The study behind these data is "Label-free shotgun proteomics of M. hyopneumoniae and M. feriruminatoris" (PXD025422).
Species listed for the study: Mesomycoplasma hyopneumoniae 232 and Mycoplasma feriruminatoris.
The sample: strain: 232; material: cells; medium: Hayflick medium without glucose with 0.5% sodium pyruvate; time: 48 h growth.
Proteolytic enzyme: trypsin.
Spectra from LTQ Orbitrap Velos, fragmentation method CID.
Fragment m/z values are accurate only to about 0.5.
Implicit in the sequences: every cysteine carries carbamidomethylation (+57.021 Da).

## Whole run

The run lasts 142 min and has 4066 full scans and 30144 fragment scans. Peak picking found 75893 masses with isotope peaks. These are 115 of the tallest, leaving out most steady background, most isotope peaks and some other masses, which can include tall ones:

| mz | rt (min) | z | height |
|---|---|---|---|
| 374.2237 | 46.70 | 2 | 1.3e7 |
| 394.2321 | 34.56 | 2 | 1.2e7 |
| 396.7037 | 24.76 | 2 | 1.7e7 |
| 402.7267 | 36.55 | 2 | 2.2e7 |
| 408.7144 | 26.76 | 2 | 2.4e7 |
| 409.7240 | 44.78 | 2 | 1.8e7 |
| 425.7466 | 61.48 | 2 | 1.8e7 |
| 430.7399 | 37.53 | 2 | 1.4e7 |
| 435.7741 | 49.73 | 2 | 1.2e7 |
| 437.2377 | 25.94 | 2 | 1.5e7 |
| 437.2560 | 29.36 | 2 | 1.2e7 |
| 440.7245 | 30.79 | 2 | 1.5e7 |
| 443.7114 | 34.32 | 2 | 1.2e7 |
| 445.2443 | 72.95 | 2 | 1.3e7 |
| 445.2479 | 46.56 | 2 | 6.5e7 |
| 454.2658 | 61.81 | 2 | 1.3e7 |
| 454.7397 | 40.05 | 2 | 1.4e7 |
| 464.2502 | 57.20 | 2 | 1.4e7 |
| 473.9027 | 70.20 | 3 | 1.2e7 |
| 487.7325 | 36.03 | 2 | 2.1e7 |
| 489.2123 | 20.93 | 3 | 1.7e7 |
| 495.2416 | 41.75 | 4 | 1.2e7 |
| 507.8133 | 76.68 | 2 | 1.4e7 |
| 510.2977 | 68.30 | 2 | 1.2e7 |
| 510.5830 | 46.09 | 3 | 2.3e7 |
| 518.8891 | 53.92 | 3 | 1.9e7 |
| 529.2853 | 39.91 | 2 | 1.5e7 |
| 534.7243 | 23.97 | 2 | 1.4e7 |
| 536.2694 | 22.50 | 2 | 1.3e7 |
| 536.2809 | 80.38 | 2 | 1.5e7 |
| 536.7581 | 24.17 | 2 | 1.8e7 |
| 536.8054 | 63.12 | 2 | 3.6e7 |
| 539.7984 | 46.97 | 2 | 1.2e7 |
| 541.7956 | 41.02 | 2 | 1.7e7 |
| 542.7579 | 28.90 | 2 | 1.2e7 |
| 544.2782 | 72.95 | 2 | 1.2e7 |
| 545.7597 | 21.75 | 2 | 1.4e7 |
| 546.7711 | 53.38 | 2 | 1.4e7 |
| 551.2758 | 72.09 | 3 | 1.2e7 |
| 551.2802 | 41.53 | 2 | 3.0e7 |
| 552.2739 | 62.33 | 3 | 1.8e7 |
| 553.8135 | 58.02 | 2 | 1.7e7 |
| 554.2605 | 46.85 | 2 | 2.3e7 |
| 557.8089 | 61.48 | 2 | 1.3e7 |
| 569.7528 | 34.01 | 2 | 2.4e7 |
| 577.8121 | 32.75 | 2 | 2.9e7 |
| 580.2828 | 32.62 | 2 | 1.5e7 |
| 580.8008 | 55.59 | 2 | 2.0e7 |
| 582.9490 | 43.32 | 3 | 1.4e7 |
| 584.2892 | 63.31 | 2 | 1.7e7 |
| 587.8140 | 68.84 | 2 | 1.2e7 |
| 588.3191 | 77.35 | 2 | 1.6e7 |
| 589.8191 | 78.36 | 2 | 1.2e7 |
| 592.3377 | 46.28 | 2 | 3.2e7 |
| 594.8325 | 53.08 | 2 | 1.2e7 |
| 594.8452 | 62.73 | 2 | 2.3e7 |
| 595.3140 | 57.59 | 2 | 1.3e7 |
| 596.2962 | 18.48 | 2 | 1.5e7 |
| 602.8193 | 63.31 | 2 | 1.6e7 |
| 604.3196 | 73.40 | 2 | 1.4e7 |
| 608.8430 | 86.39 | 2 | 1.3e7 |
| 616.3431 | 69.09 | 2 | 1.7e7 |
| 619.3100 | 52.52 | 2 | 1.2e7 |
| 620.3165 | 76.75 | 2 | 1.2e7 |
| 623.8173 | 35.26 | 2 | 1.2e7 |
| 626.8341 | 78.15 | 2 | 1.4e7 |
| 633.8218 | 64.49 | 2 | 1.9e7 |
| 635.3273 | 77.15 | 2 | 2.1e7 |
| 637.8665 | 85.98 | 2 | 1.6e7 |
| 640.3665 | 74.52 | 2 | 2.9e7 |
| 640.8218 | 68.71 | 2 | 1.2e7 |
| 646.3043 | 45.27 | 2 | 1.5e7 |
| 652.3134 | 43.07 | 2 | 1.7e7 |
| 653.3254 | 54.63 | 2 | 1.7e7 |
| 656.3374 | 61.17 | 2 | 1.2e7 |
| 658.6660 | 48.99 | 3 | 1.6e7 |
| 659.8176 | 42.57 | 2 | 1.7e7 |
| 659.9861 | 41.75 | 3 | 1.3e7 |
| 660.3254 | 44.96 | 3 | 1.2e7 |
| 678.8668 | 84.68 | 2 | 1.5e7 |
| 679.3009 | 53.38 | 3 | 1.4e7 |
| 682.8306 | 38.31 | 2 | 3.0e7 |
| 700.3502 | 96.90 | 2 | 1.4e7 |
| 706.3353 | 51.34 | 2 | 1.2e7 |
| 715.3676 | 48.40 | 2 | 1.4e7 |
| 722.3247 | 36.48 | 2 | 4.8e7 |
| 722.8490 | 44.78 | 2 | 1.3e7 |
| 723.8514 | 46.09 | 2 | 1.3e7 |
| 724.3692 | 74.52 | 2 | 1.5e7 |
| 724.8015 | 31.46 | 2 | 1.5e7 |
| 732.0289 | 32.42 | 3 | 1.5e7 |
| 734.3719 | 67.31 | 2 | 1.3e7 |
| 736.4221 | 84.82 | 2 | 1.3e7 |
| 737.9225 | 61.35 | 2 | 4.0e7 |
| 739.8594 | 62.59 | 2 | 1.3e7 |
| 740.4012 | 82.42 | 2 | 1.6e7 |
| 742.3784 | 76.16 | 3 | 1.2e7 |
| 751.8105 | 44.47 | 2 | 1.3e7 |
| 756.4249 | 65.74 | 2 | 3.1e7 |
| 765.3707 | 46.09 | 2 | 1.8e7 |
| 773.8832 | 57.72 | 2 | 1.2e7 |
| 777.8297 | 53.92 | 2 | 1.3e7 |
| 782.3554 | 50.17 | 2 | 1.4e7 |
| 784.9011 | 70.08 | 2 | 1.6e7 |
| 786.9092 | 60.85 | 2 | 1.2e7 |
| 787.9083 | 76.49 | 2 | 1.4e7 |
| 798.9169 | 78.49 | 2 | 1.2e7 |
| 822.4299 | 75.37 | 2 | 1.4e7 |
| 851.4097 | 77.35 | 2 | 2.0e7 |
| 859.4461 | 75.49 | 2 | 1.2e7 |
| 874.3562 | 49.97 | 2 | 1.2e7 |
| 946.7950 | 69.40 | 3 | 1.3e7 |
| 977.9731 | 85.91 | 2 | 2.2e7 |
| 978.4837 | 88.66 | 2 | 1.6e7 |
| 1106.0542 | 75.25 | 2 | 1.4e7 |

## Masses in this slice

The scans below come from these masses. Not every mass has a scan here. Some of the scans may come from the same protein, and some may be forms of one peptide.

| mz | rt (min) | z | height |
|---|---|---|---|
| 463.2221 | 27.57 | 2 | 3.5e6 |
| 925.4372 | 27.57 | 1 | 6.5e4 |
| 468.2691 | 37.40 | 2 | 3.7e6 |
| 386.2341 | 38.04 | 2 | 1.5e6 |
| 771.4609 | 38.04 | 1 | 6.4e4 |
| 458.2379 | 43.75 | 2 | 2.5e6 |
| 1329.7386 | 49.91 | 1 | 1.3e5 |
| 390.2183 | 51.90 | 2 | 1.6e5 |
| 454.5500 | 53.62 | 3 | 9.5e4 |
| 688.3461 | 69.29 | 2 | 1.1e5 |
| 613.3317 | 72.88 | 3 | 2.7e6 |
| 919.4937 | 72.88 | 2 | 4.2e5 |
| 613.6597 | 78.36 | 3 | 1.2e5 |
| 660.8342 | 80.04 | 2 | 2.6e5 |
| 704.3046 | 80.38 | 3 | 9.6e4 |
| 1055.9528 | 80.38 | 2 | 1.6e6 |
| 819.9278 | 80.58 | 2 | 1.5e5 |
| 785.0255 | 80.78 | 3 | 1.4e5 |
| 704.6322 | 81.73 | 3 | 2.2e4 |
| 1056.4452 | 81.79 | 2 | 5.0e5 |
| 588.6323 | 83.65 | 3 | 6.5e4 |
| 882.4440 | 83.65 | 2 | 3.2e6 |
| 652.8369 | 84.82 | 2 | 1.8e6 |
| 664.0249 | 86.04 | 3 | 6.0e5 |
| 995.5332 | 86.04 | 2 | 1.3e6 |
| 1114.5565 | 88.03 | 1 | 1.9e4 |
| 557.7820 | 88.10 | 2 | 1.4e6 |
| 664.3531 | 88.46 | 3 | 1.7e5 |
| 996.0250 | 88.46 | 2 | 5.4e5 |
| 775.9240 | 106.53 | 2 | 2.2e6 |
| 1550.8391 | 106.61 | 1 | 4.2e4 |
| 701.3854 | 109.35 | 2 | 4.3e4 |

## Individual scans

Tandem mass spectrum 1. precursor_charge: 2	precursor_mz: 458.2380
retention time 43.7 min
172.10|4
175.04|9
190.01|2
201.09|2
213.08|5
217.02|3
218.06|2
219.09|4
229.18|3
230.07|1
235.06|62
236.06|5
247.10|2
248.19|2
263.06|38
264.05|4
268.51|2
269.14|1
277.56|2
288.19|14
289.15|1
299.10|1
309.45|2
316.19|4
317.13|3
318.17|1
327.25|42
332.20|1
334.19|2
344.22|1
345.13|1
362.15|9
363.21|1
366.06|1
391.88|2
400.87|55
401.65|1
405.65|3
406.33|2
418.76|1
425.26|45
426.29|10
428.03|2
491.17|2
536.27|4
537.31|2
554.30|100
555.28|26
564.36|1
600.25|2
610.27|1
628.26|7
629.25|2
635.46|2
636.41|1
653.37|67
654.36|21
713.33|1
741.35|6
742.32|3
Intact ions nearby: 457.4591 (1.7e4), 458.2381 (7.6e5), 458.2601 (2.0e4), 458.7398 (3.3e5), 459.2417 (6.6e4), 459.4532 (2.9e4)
Call: DFVEHIR (high, 99%)
Protein: Uncharacterized protein (mhp385, Q600R9, Mesomycoplasma hyopneumoniae)
Ion assignments:
ion	m/z
y1	175.04
a2	235.06
b2	263.06
y2	288.19
y5(2+)	327.25
b3	362.15
b3 13C	363.21
y6(2+)	400.87
y3	425.26
y3 13C	426.29
b4	491.17
y4-H2O	536.27
y4	554.30
y4 13C	555.28
b5	628.26
b5 13C	629.25
y5	653.37
y5 13C	654.36
b6	741.35
b6 13C	742.32

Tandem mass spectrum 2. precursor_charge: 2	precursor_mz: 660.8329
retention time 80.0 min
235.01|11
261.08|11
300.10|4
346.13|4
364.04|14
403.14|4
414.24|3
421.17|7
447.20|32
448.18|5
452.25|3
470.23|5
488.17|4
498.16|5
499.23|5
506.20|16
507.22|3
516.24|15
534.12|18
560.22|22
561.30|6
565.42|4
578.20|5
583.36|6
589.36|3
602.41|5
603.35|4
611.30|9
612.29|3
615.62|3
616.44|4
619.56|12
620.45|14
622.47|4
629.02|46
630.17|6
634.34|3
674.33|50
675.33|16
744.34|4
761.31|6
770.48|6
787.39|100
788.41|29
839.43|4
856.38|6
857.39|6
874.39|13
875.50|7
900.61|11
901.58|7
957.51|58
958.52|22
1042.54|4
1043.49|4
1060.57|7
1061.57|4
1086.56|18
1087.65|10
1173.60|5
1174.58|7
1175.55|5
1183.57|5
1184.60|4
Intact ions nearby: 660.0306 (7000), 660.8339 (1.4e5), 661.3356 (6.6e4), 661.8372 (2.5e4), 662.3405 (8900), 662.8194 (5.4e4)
Call: M[Oxidation]SEGIINLWNK (high, 99%)
Protein: Uncharacterized protein (mhp385, Q600R9, Mesomycoplasma hyopneumoniae)
Ion assignments:
ion	m/z
b2	235.01
y2	261.08
b3-H2O	346.13
b3	364.04
b4-H2O	403.14
b4	421.17
y3	447.20
y3 13C	448.18
a5	506.20
b5-H2O	516.24
b5	534.12
y4	560.22
y4 13C	561.30
y5	674.33
y5 13C	675.33
b7-NH3	744.34
b7	761.31
y6-NH3	770.48
y6	787.39
y6 13C	788.41
b8-H2O	856.38
b8-NH3	857.39
b8	874.39
b8 13C	875.50
y7	900.61
y7 13C	901.58
y8	957.51
y8 13C	958.52
b9-H2O	1042.54
b9-NH3	1043.49
b9	1060.57
b9 13C	1061.57
y9	1086.56
y9 13C	1087.65
y10	1173.60
b10	1174.58
b10 13C	1175.55

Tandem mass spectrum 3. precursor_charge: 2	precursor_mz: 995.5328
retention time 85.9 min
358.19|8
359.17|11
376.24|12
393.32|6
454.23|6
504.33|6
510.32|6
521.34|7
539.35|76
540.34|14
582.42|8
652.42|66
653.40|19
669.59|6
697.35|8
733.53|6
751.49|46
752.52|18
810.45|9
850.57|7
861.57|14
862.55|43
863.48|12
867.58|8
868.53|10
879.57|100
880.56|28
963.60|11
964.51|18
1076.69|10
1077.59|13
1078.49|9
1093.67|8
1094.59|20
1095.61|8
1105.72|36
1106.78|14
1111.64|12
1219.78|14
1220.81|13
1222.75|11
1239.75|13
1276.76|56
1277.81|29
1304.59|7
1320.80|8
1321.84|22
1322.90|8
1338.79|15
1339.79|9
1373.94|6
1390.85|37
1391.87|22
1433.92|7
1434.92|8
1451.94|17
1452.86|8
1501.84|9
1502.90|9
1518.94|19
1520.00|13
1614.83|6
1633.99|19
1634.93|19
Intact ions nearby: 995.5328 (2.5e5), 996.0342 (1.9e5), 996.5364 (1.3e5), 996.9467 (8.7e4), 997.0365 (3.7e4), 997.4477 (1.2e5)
Call: IGSVDQNGNLIQVIYQTK (high, 99%)
Protein: Uncharacterized protein (mhp385, Q600R9, Mesomycoplasma hyopneumoniae)
Ion assignments:
ion	m/z
y3-H2O	358.19
y3-NH3	359.17
y3	376.24
b5-H2O	454.23
y4-H2O	521.34
y4	539.35
y4 13C	540.34
b6-H2O	582.42
y5	652.42
y5 13C	653.40
b7-NH3	697.35
y6-H2O	733.53
y6	751.49
y6 13C	752.52
y7-H2O	861.57
y7-NH3	862.55
y7-NH3 13C	863.48
b9-NH3	868.53
y7	879.57
y7 13C	880.56
b11-H2O	1093.67
b11-NH3	1094.59
b11-NH3 13C	1095.61
y9	1105.72
y9 13C	1106.78
b11	1111.64
y10	1219.78
y10 13C	1220.81
b12-NH3	1222.75
b12	1239.75
y11	1276.76
y11 13C	1277.81
b13-H2O	1320.80
b13-NH3	1321.84
b13-NH3 13C	1322.90
b13	1338.79
b13 13C	1339.79
y12-NH3	1373.94
y12	1390.85
y12 13C	1391.87
b14-H2O	1433.92
b14-NH3	1434.92
b14	1451.94
b14 13C	1452.86
y13-NH3	1501.84
y13-NH3 13C	1502.90
y13	1518.94
y13 13C	1520.00
b15	1614.83
y14	1633.99
y14 13C	1634.93

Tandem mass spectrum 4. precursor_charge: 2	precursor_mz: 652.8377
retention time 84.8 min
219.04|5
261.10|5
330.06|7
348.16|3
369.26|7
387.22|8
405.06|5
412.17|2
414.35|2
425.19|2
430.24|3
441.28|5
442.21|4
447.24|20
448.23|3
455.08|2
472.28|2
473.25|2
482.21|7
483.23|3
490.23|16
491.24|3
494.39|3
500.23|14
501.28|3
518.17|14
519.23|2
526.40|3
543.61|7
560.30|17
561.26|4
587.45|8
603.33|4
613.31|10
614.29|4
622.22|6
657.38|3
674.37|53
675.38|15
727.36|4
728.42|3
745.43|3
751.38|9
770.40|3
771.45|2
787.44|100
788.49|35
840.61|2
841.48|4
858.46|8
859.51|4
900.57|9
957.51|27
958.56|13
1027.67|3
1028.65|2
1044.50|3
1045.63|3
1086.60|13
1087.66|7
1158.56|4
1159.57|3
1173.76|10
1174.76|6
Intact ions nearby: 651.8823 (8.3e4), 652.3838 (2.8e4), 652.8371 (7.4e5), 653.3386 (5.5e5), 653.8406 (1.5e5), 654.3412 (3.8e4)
Compared with scan 2, this peptide measures about 15.99 Da lighter. Recurring here: scan 2's y3, y4, y5, y6, y7, y8, y9 and y10. Moved by the same mass: scan 2's b2 to 219.04, b3 to 348.16, b4 to 405.06, b5 to 518.17, b7 to 745.43.
Call: MSEGIINLWNK (high, 99%)
Protein: Uncharacterized protein (mhp385, Q600R9, Mesomycoplasma hyopneumoniae)
Ion assignments:
ion	m/z
b2	219.04
y2	261.10
b3-H2O	330.06
b3	348.16
b4-H2O	387.22
b4	405.06
y3-NH3	430.24
y3	447.24
y3 13C	448.23
a5	490.23
b5-H2O	500.23
b5-H2O 13C	501.28
b5	518.17
b5 13C	519.23
y4	560.30
y4 13C	561.26
y10(2+)	587.45
a6	603.33
b6-H2O	613.31
b6-H2O 13C	614.29
y5-NH3	657.38
y5	674.37
y5 13C	675.38
b7-H2O	727.36
b7	745.43
y6-NH3	770.40
y6-NH3 13C	771.45
y6	787.44
y6 13C	788.49
b8-NH3	841.48
b8	858.46
b8 13C	859.51
y7	900.57
y8	957.51
y8 13C	958.56
b9	1044.50
y9	1086.60
y9 13C	1087.66
b10	1158.56
b10 13C	1159.57
y10	1173.76
y10 13C	1174.76

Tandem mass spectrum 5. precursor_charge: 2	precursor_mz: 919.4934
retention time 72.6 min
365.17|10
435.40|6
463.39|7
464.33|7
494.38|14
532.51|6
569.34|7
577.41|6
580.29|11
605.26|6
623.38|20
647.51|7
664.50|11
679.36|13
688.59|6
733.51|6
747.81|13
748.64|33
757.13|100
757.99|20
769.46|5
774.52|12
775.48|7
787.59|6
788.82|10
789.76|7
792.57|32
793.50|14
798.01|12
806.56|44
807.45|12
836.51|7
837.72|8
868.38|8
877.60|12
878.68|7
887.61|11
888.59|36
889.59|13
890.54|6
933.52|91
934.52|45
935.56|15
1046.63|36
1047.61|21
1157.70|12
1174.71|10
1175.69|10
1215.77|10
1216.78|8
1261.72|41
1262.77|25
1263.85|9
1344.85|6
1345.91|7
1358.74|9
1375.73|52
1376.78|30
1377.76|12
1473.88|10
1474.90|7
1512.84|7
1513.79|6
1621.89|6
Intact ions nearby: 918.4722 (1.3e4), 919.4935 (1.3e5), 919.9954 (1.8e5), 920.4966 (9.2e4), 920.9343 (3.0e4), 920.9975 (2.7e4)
Call: LLVHNSQLPNVEEFAK (high, 99%)
Protein: Uncharacterized protein (mhp385, Q600R9, Mesomycoplasma hyopneumoniae)
Ion assignments:
ion	m/z
y3	365.17
a4	435.40
b4	463.39
y4	494.38
b5	577.41
y5	623.38
b6-NH3	647.51
b6	664.50
y12(2+)	688.59
y13(2+)	757.13
b7-H2O	774.52
b7	792.57
b7 13C	793.50
y14(2+)	806.56
y7	836.51
a8	877.60
b8-H2O	887.61
b8-NH3	888.59
b8-NH3 13C	889.59
y8	933.52
y8 13C	934.52
y9	1046.63
y9 13C	1047.61
y10-NH3	1157.70
y10	1174.71
b11	1215.77
b11 13C	1216.78
y11	1261.72
y11 13C	1262.77
b12	1344.85
y12-NH3	1358.74
y12	1375.73
y12 13C	1376.78
b13	1473.88
b13 13C	1474.90
y13	1512.84
y13 13C	1513.79

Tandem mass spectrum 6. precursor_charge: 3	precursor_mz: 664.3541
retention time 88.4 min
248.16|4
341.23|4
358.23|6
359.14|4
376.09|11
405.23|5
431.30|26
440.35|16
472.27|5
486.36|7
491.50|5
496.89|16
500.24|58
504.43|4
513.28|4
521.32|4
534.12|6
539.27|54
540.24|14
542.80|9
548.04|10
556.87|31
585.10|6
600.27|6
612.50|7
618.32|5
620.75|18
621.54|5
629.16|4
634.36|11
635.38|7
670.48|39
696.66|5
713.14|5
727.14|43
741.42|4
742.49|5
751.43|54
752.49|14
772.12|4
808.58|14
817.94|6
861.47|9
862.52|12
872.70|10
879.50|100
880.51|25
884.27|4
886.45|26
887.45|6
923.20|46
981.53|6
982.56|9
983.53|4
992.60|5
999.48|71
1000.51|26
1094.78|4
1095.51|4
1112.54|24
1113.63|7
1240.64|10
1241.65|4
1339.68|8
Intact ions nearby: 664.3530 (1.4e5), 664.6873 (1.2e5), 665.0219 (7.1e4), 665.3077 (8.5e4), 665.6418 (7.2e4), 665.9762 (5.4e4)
Against scan 3, the neutral mass is about 0.99 Da heavier. Shared peaks include that scan's y4, y6 and y7.
Call: IGSVDQN[Deamidated]GNLIQVIYQTK (medium, 75%) or IGSVDQNGN[Deamidated]LIQVIYQTK (very low, 20%)
Protein: Uncharacterized protein (mhp385, Q600R9, Mesomycoplasma hyopneumoniae)
Ion assignments, taking the likeliest candidate:
ion	m/z
y2	248.16
y3 or y6(2+)	376.09
y7(2+)	440.35
b5	472.27
y8(2+)	496.89
b10(2+)	500.24
y4-H2O	521.32
y4	539.27
y4 13C	540.24
b11-H2O(2+)	548.04
b11(2+)	556.87
b6	600.27
b12(2+)	620.75
y5-H2O	634.36
b13(2+)	670.48
y12(2+)	696.66
b14(2+)	727.14
y6	751.43
y6 13C	752.49
b15(2+)	808.58
y14(2+)	817.94
y7-H2O	861.47
y7-NH3	862.52
b16(2+)	872.70
y7	879.50
y7 13C	880.51
b9	886.45
b9 13C	887.45
b17(2+)	923.20
b10-H2O	981.53
y8	992.60
b10	999.48
b10 13C	1000.51
b11-NH3	1095.51
b11	1112.54
b11 13C	1113.63
b12	1240.64
b12 13C	1241.65
b13	1339.68

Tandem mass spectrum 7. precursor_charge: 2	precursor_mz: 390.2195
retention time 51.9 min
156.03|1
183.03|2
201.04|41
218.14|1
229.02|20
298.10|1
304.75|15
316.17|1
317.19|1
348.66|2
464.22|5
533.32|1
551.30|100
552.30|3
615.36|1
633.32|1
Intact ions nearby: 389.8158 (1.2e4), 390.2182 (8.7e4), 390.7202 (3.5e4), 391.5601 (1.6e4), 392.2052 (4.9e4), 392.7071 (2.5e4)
Call: DISFVAK (fairly high, 95%)
Protein: Uncharacterized protein (mhp385, Q600R9, Mesomycoplasma hyopneumoniae)
Ion assignments:
ion	m/z
a2	201.04
y2	218.14
b2	229.02
b3	316.17
y3	317.19
y4	464.22
y5	551.30
y5 13C	552.30
b6	633.32

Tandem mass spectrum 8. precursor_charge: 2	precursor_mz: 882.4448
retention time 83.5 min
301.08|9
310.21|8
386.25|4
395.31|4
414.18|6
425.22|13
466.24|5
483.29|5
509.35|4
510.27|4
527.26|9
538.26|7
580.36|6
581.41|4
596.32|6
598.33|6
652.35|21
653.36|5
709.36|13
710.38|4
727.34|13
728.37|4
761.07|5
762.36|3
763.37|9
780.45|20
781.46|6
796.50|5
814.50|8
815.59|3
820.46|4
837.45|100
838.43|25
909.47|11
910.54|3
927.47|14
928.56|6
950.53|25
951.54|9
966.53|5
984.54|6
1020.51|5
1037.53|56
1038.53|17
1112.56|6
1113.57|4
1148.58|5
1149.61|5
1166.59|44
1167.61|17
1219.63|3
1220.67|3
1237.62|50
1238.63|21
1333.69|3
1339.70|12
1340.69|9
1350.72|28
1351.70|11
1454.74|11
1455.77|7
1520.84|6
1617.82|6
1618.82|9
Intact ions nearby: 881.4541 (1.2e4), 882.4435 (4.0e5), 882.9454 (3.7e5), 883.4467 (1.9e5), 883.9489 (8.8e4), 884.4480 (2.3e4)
Call: DQGLLAESLGQNLDYK (high, 99%)
Protein: Uncharacterized protein (mhp385, Q600R9, Mesomycoplasma hyopneumoniae)
Ion assignments:
ion	m/z
b3	301.08
y2	310.21
a4	386.25
b4	414.18
y3	425.22
b5-H2O	509.35
b5	527.26
y4	538.26
b6-H2O	580.36
b6	598.33
y5	652.35
y5 13C	653.36
b7-H2O	709.36
b7	727.34
b7 13C	728.37
y14(2+)	761.07
y6-H2O	762.36
y6-NH3	763.37
y6	780.45
y6 13C	781.46
b8-H2O	796.50
b8	814.50
b8 13C	815.59
y7-NH3	820.46
y7	837.45
y7 13C	838.43
b9-H2O	909.47
b9	927.47
b9 13C	928.56
y8	950.53
y8 13C	951.54
b10-H2O	966.53
b10	984.54
y9-NH3	1020.51
y9	1037.53
y9 13C	1038.53
b11	1112.56
b11 13C	1113.57
y10-H2O	1148.58
y10	1166.59
y10 13C	1167.61
y11-H2O	1219.63
y11	1237.62
y11 13C	1238.63
y12-NH3	1333.69
b13	1339.70
b13 13C	1340.69
y12	1350.72
y12 13C	1351.70
b14	1454.74
b14 13C	1455.77
y14	1520.84
b15	1617.82

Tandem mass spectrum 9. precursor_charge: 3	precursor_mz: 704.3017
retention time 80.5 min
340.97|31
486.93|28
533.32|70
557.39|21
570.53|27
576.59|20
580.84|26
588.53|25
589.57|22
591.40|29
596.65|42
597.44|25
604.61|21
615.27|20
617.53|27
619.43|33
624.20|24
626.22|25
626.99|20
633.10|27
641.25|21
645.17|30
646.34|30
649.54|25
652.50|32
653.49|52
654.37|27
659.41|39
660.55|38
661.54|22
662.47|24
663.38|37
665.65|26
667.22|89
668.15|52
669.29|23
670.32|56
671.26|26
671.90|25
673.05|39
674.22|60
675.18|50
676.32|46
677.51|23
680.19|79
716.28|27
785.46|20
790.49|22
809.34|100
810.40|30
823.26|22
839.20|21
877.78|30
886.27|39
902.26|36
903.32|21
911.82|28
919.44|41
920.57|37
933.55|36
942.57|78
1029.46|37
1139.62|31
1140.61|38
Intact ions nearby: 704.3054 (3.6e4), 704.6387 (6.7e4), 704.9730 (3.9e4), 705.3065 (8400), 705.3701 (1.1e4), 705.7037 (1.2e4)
Call: NILENGDYYGYEFNEDR (high, 99%)
Protein: Uncharacterized protein (mhp385, Q600R9, Mesomycoplasma hyopneumoniae)
Ion assignments:
ion	m/z
y7(2+)	486.93
y4	533.32
b10(2+)	570.53
y9(2+)	596.65
b6	641.25
y5	680.19
b12(2+)	716.28
y6	809.34
y6 13C	810.40
y14(2+)	886.27
b8	919.44
y15(2+)	942.57
y8	1029.46
b10	1139.62

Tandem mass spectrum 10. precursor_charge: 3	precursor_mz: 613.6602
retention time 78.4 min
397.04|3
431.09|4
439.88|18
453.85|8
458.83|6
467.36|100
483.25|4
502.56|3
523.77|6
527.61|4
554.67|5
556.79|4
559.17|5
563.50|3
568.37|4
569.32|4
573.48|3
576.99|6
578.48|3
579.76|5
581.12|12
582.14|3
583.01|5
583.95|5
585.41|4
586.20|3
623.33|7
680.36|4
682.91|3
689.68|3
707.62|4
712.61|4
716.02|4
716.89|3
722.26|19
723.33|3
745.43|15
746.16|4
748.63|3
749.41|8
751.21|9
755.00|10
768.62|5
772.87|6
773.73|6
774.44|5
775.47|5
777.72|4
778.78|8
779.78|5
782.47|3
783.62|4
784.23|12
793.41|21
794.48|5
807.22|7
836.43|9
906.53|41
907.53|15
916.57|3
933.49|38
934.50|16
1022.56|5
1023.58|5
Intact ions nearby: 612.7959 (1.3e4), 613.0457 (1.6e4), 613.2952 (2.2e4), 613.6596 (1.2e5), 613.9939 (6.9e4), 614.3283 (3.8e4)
Relative to scan 5, this peptide measures about 0.99 Da heavier. Recurring here: that scan's y5, y7 and y8.
Call: LLVHN[Deamidated]SQLPNVEEFAK (medium, 70%) or LLVHNSQ[Deamidated]LPNVEEFAK (very low, 20%)
Protein: Uncharacterized protein (mhp385, Q600R9, Mesomycoplasma hyopneumoniae)
Ion assignments, taking the likeliest candidate:
ion	m/z
y8(2+)	467.36
y9(2+)	523.77
y5	623.33
y6	722.26
y6 13C	723.33
b7-H2O	775.47
b7	793.41
b7 13C	794.48
y7	836.43
b8	906.53
b8 13C	907.53
y8	933.49
y8 13C	934.50

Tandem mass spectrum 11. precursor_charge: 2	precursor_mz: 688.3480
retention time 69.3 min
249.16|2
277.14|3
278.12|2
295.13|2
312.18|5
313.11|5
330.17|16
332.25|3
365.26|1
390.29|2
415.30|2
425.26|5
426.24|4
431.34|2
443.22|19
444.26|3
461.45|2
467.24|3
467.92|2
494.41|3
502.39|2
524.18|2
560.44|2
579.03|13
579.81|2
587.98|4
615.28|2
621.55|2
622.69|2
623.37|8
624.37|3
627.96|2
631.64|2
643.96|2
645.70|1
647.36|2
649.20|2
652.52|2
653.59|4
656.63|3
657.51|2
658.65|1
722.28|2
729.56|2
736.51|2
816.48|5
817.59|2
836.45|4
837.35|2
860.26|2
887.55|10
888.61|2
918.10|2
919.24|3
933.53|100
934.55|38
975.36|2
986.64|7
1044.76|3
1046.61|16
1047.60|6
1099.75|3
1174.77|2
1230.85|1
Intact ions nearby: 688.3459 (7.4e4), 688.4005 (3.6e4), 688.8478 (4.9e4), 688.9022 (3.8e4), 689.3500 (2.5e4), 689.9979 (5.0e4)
Compared with scan 5, this peptide measures about 462.29 Da lighter. Recurring here: scan 5's y3, y4, y5, y7, y8, y9 and y10. Moved by the same mass: scan 5's b7 to 330.17 (b3 here).
Call: NSQLPNVEEFAK (high, 99%)
Protein: Uncharacterized protein (mhp385, Q600R9, Mesomycoplasma hyopneumoniae)
Ion assignments:
ion	m/z
b3-H2O	312.18
b3	330.17
y3	365.26
b4-H2O	425.26
b4	443.22
b4 13C	444.26
y8(2+)	467.24
y4	494.41
y10-H2O(2+)	579.03
y10(2+)	587.98
y5	623.37
y5 13C	624.37
b7-NH3	736.51
y7	836.45
y7 13C	837.35
y8	933.53
y8 13C	934.55
y9	1046.61
y9 13C	1047.60
y10	1174.77

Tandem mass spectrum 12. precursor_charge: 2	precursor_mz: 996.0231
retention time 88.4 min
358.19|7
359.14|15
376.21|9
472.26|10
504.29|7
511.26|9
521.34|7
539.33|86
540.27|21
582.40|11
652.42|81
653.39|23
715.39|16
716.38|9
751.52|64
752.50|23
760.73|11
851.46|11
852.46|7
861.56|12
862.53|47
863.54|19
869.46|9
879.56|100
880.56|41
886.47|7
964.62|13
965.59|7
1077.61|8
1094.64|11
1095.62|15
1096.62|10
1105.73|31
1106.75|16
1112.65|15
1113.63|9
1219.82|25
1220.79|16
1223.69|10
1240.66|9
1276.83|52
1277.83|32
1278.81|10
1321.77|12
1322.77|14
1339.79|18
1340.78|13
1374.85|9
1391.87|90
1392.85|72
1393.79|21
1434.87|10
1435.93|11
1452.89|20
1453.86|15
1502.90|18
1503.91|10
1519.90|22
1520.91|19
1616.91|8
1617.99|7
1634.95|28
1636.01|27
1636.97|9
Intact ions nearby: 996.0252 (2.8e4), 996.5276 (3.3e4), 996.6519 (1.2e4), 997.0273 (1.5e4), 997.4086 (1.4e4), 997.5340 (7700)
Against scan 3, the neutral mass is about 0.98 Da heavier. Recurring here: that scan's y3, y4, y5, y6, y7, y9, y10 and y11.
Call: IGSVDQN[Deamidated]GNLIQVIYQTK (fairly high, 95%)
Protein: Uncharacterized protein (mhp385, Q600R9, Mesomycoplasma hyopneumoniae)
Ion assignments:
ion	m/z
y3-H2O	358.19
y3	376.21
b5	472.26
y4-H2O	521.34
y4	539.33
y4 13C	540.27
b6-H2O	582.40
y5	652.42
y5 13C	653.39
b7	715.39
b7 13C	716.38
y6	751.52
y6 13C	752.50
y13(2+)	760.73
y7-H2O	861.56
y7-NH3	862.53
y7-NH3 13C	863.54
b9-NH3	869.46
y7	879.56
y7 13C	880.56
b9	886.47
b11-H2O	1094.64
b11-NH3	1095.62
b11-NH3 13C	1096.62
y9	1105.73
y9 13C	1106.75
b11	1112.65
b11 13C	1113.63
y10	1219.82
y10 13C	1220.79
b12-NH3	1223.69
b12	1240.66
y11	1276.83
y11 13C	1277.83
b13-H2O	1321.77
b13-NH3	1322.77
b13	1339.79
b13 13C	1340.78
y12-NH3	1374.85
y12	1391.87
y12 13C	1392.85
b14-H2O	1434.87
b14	1452.89
b14 13C	1453.86
y13-NH3	1502.90
y13-NH3 13C	1503.91
y13	1519.90
y13 13C	1520.91
y14-H2O	1616.91
y14	1634.95
y14 13C	1636.01

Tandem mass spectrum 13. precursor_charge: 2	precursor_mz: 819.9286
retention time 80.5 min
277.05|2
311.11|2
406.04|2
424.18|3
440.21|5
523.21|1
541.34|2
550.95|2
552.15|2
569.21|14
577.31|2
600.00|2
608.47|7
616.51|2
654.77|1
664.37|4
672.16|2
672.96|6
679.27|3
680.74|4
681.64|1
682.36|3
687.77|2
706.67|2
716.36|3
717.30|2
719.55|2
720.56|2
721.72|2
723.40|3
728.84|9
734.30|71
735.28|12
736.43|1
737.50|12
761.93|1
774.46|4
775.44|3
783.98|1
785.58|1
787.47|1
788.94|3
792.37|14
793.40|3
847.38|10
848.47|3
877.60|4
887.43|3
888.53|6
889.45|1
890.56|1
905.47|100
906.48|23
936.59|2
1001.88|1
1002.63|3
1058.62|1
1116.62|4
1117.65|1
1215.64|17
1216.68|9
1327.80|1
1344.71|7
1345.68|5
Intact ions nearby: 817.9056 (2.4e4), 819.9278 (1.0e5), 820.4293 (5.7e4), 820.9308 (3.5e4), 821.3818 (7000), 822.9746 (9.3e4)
Compared with scan 5, this peptide measures about 199.13 Da lighter. Recurring here: that scan's b5, b6, b7, b11 and b12. Shifted by that mass: scan 5's y5 to 424.18 (y3 here), y8 to 734.30 (y6 here), y9 to 847.38 (y7 here).
Call: LLVHNSQLPNVEEF (high, 99%)
Protein: Uncharacterized protein (mhp385, Q600R9, Mesomycoplasma hyopneumoniae)
Ion assignments:
ion	m/z
y2-H2O	277.05
y3	424.18
y4	523.21
b5	577.31
b6	664.37
y6-H2O	716.36
b13-NH3(2+) or b13-H2O(2+)	728.84
y6	734.30
y6 13C	735.28
b13(2+)	737.50
b7-H2O	774.46
b7	792.37
b7 13C	793.40
y7	847.38
y7 13C	848.47
b8-H2O	887.43
b8-NH3	888.53
b8-NH3 13C	889.45
b8	905.47
b8 13C	906.48
b9	1002.63
b10	1116.62
b10 13C	1117.65
b11	1215.64
b11 13C	1216.68
b12	1344.71
b12 13C	1345.68

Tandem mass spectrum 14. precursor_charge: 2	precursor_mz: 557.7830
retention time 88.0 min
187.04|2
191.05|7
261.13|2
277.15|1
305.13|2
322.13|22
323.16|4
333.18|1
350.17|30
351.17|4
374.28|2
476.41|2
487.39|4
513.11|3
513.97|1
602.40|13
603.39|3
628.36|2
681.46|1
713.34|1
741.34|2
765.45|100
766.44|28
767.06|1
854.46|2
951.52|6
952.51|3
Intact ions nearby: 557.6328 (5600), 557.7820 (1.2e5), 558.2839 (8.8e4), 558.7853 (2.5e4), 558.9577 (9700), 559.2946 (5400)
Call: YWYDLLNK (high, 99%)
Protein: Uncharacterized protein (mhp385, Q600R9, Mesomycoplasma hyopneumoniae)
Ion assignments:
ion	m/z
a2	322.13
b2	350.17
b2 13C	351.17
y3	374.28
y7(2+)	476.41
y4	487.39
b3	513.11
b3 13C	513.97
y5	602.40
y5 13C	603.39
b4	628.36
b5	741.34
y6	765.45
y6 13C	766.44
b6	854.46

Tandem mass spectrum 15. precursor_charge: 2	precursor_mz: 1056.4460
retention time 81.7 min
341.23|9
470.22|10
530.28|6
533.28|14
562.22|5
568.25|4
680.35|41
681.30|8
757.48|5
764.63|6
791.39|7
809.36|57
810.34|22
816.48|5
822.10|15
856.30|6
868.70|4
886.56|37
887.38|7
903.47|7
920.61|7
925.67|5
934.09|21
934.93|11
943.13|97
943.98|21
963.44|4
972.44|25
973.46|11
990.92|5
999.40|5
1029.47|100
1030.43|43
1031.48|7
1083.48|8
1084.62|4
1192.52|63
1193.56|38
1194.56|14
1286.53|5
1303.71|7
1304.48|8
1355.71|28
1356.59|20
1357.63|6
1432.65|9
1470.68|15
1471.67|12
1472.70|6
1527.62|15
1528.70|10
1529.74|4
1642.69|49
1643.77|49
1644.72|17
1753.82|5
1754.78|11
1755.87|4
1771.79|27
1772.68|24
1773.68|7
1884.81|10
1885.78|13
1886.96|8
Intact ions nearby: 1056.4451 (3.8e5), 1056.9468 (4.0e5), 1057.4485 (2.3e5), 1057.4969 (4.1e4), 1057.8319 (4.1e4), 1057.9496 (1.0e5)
Compared with scan 9, the neutral mass is about 0.99 Da heavier. Shared peaks include that scan's y4, y5, y6, y8 and y14(2+).
Call: NILEN[Deamidated]GDYYGYEFNEDR (high, 98%)
Protein: Uncharacterized protein (mhp385, Q600R9, Mesomycoplasma hyopneumoniae)
Ion assignments:
ion	m/z
b3	341.23
b4	470.22
y4	533.28
b5-NH3	568.25
y5	680.35
y5 13C	681.30
b7	757.48
y12(2+)	764.63
y6-H2O	791.39
y6	809.36
y6 13C	810.34
y13(2+)	822.10
y14(2+)	886.56
b8-NH3	903.47
b8	920.61
y15-H2O(2+)	934.09
y15(2+)	943.13
y7	972.44
y7 13C	973.46
y16(2+)	999.40
y8	1029.47
y8 13C	1030.43
b9	1083.48
b9 13C	1084.62
y9	1192.52
y9 13C	1193.56
b11-NH3	1286.53
b11	1303.71
y10	1355.71
y10 13C	1356.59
b12	1432.65
y11	1470.68
y11 13C	1471.67
y12	1527.62
y12 13C	1528.70
y13	1642.69
y13 13C	1643.77
y14-H2O	1753.82
y14-NH3	1754.78
y14-NH3 13C	1755.87
y14	1771.79
y14 13C	1772.68
y15	1884.81
y15 13C	1885.78

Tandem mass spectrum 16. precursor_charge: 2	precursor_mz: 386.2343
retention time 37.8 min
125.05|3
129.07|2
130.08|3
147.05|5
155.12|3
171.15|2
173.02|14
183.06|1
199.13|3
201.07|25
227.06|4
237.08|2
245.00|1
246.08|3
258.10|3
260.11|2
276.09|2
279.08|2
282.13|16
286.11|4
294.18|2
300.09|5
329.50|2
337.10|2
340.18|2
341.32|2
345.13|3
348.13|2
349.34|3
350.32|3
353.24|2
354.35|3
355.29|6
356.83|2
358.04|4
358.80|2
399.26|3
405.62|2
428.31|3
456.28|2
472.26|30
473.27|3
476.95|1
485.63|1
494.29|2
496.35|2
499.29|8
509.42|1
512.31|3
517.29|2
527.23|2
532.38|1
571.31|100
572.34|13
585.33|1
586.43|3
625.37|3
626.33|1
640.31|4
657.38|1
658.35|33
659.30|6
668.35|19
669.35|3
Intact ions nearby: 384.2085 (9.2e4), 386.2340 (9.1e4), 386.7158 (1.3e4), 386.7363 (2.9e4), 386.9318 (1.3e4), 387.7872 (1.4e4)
Call: LSVVPEK (high, 99%)
Protein: Uncharacterized protein (mhp385, Q600R9, Mesomycoplasma hyopneumoniae)
Ion assignments:
ion	m/z
y1-H2O	129.07
y1-NH3	130.08
y1	147.05
a2	173.02
b2	201.07
y2-H2O	258.10
y2	276.09
b3-H2O	282.13
b3	300.09
b4	399.26
y4	472.26
y4 13C	473.27
y5	571.31
y5 13C	572.34
b6	625.37
y6-H2O	640.31
y6	658.35
y6 13C	659.30

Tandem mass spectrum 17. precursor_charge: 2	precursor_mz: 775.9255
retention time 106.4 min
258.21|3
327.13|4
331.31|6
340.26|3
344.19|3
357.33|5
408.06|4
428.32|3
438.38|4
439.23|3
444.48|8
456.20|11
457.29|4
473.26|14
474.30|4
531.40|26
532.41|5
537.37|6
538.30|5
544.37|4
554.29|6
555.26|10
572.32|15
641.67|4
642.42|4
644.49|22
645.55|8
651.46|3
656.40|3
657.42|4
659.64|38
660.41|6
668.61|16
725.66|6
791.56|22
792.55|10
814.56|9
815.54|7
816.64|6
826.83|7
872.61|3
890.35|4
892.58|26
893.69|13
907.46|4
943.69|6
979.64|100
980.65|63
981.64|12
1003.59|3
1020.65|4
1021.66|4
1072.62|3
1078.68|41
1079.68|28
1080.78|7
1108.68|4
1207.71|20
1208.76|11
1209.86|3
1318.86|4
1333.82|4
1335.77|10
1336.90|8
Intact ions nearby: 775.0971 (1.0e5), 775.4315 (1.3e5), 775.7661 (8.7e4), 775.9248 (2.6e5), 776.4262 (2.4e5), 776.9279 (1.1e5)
Call: TNQEVSTFLSLLAK (high, 99%)
Protein: Uncharacterized protein (mhp385, Q600R9, Mesomycoplasma hyopneumoniae)
Ion assignments:
ion	m/z
b3-NH3	327.13
y3	331.31
b3	344.19
y4	444.48
b4-NH3	456.20
b4-NH3 13C	457.29
b4	473.26
b4 13C	474.30
y5	531.40
y5 13C	532.41
a5	544.37
b5-H2O	554.29
b5-NH3	555.26
b5	572.32
b6-NH3	642.42
y6	644.49
y6 13C	645.55
y12-H2O(2+)	659.64
y12(2+)	668.61
y7	791.56
y7 13C	792.55
b8-NH3	890.35
y8	892.58
y8 13C	893.69
b8	907.46
y9	979.64
y9 13C	980.65
b9-NH3	1003.59
b9	1020.65
y10	1078.68
y10 13C	1079.68
y11	1207.71
y11 13C	1208.76
y12-NH3	1318.86
b12	1333.82
y12	1335.77
y12 13C	1336.90

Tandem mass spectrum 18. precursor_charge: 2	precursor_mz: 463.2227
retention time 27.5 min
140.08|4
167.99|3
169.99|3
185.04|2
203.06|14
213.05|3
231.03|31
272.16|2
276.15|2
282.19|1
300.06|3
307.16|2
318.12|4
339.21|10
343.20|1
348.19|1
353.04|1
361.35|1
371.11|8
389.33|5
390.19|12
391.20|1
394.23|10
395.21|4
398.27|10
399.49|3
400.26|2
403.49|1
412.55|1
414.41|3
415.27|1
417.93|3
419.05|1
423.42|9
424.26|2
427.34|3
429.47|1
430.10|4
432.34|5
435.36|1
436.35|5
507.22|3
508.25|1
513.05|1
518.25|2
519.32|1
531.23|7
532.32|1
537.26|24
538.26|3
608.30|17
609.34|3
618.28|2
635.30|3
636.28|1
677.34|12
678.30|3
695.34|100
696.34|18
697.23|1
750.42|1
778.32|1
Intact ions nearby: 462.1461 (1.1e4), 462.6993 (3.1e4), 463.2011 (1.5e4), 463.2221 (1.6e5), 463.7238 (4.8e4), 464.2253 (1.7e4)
Call: TESAFNTR (high, 99%)
Protein: Uncharacterized protein (mhp385, Q600R9, Mesomycoplasma hyopneumoniae)
Ion assignments:
ion	m/z
a2	203.06
b2-H2O	213.05
b2	231.03
y2	276.15
b3-H2O	300.06
b3	318.12
y6-H2O(2+)	339.21
b4-H2O	371.11
y3	390.19
y3 13C	391.20
b5-H2O	518.25
y4	537.26
y4 13C	538.26
y5	608.30
y5 13C	609.34
y6-H2O	677.34
y6	695.34
y6 13C	696.34

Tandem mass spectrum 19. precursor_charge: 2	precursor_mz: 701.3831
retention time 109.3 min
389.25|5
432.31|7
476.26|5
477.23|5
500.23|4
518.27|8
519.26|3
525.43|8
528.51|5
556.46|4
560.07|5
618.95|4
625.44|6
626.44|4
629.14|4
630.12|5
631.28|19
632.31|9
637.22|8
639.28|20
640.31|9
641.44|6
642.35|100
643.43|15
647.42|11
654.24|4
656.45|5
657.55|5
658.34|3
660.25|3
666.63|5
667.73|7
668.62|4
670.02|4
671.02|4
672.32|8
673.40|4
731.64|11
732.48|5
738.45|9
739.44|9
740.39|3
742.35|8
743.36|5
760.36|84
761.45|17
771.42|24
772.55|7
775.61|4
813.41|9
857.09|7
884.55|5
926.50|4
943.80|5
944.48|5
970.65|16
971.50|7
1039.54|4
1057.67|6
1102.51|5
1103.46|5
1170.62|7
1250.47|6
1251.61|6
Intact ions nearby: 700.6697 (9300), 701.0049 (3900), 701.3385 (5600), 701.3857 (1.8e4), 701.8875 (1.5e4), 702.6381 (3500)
Call: IQFELEPISLNV (high, 99%)
Protein: Uncharacterized protein (mhp385, Q600R9, Mesomycoplasma hyopneumoniae)
Ion assignments:
ion	m/z
b3	389.25
y4	432.31
b4-H2O	500.23
b4	518.27
b4 13C	519.26
b5	631.28
b5 13C	632.31
y6	642.35
y6 13C	643.43
b6-H2O	742.35
b6	760.36
b6 13C	761.45
y7	771.42
y7 13C	772.55
y8	884.55
b8	970.65
b8 13C	971.50
b9-H2O	1039.54
b9	1057.67
b10	1170.62

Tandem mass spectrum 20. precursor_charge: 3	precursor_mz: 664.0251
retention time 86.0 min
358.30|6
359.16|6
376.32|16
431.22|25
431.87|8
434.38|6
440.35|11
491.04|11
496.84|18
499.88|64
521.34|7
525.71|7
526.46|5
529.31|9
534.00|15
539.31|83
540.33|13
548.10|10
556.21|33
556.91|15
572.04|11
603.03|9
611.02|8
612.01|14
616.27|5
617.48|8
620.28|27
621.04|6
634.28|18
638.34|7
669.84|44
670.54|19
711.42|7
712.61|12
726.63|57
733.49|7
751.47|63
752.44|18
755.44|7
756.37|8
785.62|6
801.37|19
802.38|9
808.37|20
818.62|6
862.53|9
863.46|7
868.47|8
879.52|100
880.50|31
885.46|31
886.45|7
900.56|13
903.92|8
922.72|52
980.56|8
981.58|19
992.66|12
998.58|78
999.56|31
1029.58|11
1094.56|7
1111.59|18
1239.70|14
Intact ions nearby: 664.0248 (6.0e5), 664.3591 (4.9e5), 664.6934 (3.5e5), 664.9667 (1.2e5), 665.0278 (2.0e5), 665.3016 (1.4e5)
Same neutral mass as scan 3, at another charge and at about the same time. Shared peaks include scan 3's b11, b12, y3, y4, y6 and y7.
Call: IGSVDQNGNLIQVIYQTK (fairly high, 90%)
Protein: Uncharacterized protein (mhp385, Q600R9, Mesomycoplasma hyopneumoniae)
Ion assignments:
ion	m/z
y3-H2O	358.30
y3-NH3	359.16
y3	376.32
b9-H2O(2+)	434.38
y7(2+)	440.35
y8(2+)	496.84
b10(2+)	499.88
y4-H2O	521.34
y4	539.31
y4 13C	540.33
b11(2+)	556.21
b12(2+)	620.28
b13(2+)	669.84
b14(2+)	726.63
y6-H2O	733.49
y6	751.47
y6 13C	752.44
b15(2+) or y14-H2O(2+)	808.37
y7-NH3	862.53
b9-NH3	868.47
y7	879.52
y7 13C	880.50
b9	885.46
b9 13C	886.45
b17(2+)	922.72
b10-H2O	980.56
y8	992.66
b10	998.58
b10 13C	999.56
b11-NH3	1094.56
b11	1111.59
b12	1239.70

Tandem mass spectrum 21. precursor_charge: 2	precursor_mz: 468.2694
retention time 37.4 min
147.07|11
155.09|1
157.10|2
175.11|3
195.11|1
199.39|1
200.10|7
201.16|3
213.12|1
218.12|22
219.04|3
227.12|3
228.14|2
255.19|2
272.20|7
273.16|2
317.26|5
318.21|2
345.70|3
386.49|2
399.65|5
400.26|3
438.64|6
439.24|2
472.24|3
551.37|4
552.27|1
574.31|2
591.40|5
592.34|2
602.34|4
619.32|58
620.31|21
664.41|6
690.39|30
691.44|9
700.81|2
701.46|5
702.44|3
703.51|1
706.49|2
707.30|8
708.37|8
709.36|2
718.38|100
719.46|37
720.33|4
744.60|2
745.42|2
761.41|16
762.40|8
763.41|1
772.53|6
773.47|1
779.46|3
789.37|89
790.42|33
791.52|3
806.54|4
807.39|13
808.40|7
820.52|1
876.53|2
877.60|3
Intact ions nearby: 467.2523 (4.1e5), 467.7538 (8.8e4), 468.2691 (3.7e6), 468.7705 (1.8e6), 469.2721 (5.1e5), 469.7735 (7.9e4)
Relative to scan 7, this peptide measures about 156.10 Da heavier. The peaks in common include scan 7's y2, y3 and y5. Shifted by that mass: scan 7's b3 to 472.24 (b4 here), b6 to 789.37 (b7 here).
Call: RDISFVAK (high, 99%)
Protein: Uncharacterized protein (mhp385, Q600R9, Mesomycoplasma hyopneumoniae)
Ion assignments:
ion	m/z
y1	147.07
y2-H2O	200.10
y2	218.12
b2	272.20
y3	317.26
b4	472.24
y5	551.37
y5 13C	552.27
b5-NH3	602.34
b5	619.32
b5 13C	620.31
y6	664.41
a6	690.39
b6	718.38
b6 13C	719.46
y7-H2O or a7	761.41
y7	779.46
b7	789.37
b7 13C	790.42

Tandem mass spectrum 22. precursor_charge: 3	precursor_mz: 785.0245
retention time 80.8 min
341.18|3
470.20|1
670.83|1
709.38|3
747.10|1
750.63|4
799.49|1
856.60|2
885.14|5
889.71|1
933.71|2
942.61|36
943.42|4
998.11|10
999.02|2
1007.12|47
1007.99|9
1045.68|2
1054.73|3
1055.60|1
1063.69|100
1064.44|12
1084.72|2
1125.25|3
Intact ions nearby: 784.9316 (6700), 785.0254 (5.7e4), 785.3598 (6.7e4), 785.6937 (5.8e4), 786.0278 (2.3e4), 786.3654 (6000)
Call: NILENGDYYGYEFN[Deamidated]EDRLK (very low, 30%) or NILEN[Deamidated]GDYYGYEFNEDRLK (very low, 30%)
Protein: Uncharacterized protein (mhp385, Q600R9, Mesomycoplasma hyopneumoniae), if the peptide is right
Ion assignments, taking the likeliest candidate:
ion	m/z
b3	341.18
y14(2+)	885.14
y15(2+)	942.61
y16-H2O(2+)	998.11
y16(2+)	1007.12
y17(2+)	1063.69
b9-H2O	1064.44

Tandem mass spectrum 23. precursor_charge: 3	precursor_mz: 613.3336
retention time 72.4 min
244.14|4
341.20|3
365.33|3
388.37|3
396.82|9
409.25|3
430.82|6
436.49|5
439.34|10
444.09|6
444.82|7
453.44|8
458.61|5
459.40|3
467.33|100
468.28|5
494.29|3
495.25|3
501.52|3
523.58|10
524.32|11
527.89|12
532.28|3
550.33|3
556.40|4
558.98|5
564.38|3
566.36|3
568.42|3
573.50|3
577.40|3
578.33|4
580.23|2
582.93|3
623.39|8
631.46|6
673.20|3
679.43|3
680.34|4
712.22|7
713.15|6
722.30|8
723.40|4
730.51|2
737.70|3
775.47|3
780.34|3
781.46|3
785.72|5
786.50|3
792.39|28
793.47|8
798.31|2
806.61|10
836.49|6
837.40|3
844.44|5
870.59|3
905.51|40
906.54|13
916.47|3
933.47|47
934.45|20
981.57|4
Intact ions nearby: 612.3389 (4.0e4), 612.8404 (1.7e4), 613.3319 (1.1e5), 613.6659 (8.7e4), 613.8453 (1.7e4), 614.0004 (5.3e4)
The same neutral mass as scan 5, at another charge and at about the same time. Shared peaks include that scan's b5, b7, y3, y4, y5, y7, y8 and y14(2+).
Call: LLVHNSQLPNVEEFAK (high, 99%)
Protein: Uncharacterized protein (mhp385, Q600R9, Mesomycoplasma hyopneumoniae)
Ion assignments:
ion	m/z
y3	365.33
b7(2+)	396.82
b8(2+)	453.44
y8(2+)	467.33
y4	494.29
y9(2+)	523.58
b5	577.40
y5	623.39
y11(2+)	631.46
y6	722.30
y6 13C	723.40
b7	792.39
b7 13C	793.47
y14(2+)	806.61
y7	836.49
y7 13C	837.40
b8	905.51
b8 13C	906.54
y8	933.47
y8 13C	934.45

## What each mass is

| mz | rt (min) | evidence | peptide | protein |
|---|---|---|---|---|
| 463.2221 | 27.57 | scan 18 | TESAFNTR | mhp385 |
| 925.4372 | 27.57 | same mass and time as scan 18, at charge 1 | TESAFNTR | mhp385 |
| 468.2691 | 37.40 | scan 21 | RDISFVAK | mhp385 |
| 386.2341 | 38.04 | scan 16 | LSVVPEK | mhp385 |
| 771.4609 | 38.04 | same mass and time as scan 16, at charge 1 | LSVVPEK | mhp385 |
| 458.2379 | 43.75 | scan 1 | DFVEHIR | mhp385 |
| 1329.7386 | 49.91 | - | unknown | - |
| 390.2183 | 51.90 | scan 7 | DISFVAK | mhp385 |
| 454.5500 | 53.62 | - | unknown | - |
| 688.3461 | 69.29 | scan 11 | NSQLPNVEEFAK | mhp385 |
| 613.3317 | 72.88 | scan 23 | LLVHNSQLPNVEEFAK | mhp385 |
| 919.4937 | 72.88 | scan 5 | LLVHNSQLPNVEEFAK | mhp385 |
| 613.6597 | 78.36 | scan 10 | LLVHN[Deamidated]SQLPNVEEFAK (site uncertain) | mhp385 |
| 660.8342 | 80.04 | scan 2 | M[Oxidation]SEGIINLWNK | mhp385 |
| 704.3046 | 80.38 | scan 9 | NILENGDYYGYEFNEDR | mhp385 |
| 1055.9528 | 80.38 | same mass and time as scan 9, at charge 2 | NILENGDYYGYEFNEDR | mhp385 |
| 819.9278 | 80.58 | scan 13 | LLVHNSQLPNVEEF | mhp385 |
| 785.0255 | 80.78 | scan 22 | NILENGDYYGYEFN[Deamidated]EDRLK (only a guess) | mhp385, if the peptide is right |
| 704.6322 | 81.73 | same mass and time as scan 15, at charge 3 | NILEN[Deamidated]GDYYGYEFNEDR | mhp385 |
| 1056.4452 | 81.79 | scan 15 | NILEN[Deamidated]GDYYGYEFNEDR | mhp385 |
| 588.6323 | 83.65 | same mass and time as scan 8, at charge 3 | DQGLLAESLGQNLDYK | mhp385 |
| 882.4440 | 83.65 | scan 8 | DQGLLAESLGQNLDYK | mhp385 |
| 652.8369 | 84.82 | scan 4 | MSEGIINLWNK | mhp385 |
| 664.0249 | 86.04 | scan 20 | IGSVDQNGNLIQVIYQTK | mhp385 |
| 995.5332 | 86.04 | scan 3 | IGSVDQNGNLIQVIYQTK | mhp385 |
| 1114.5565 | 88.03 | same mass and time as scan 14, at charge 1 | YWYDLLNK | mhp385 |
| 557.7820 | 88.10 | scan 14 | YWYDLLNK | mhp385 |
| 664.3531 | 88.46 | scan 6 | IGSVDQN[Deamidated]GNLIQVIYQTK (site uncertain) | mhp385 |
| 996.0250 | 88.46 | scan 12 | IGSVDQN[Deamidated]GNLIQVIYQTK | mhp385 |
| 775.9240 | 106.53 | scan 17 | TNQEVSTFLSLLAK | mhp385 |
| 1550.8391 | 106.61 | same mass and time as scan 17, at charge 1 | TNQEVSTFLSLLAK | mhp385 |
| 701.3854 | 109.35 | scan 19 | IQFELEPISLNV | mhp385 |

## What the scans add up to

- Scans 1, 2, 3, 4, 5, 6, 7, 8, 9, 10, 11, 12, 13, 14, 15, 16, 17, 18, 19, 20, 21 and 23: 15 peptides of Uncharacterized protein (mhp385, Q600R9, Mesomycoplasma hyopneumoniae). These scans cover residues 522-538, 541-574, 578-607, 684-698, 736-763 and 790-807 of its 988 residues. Scan 22 may belong here too.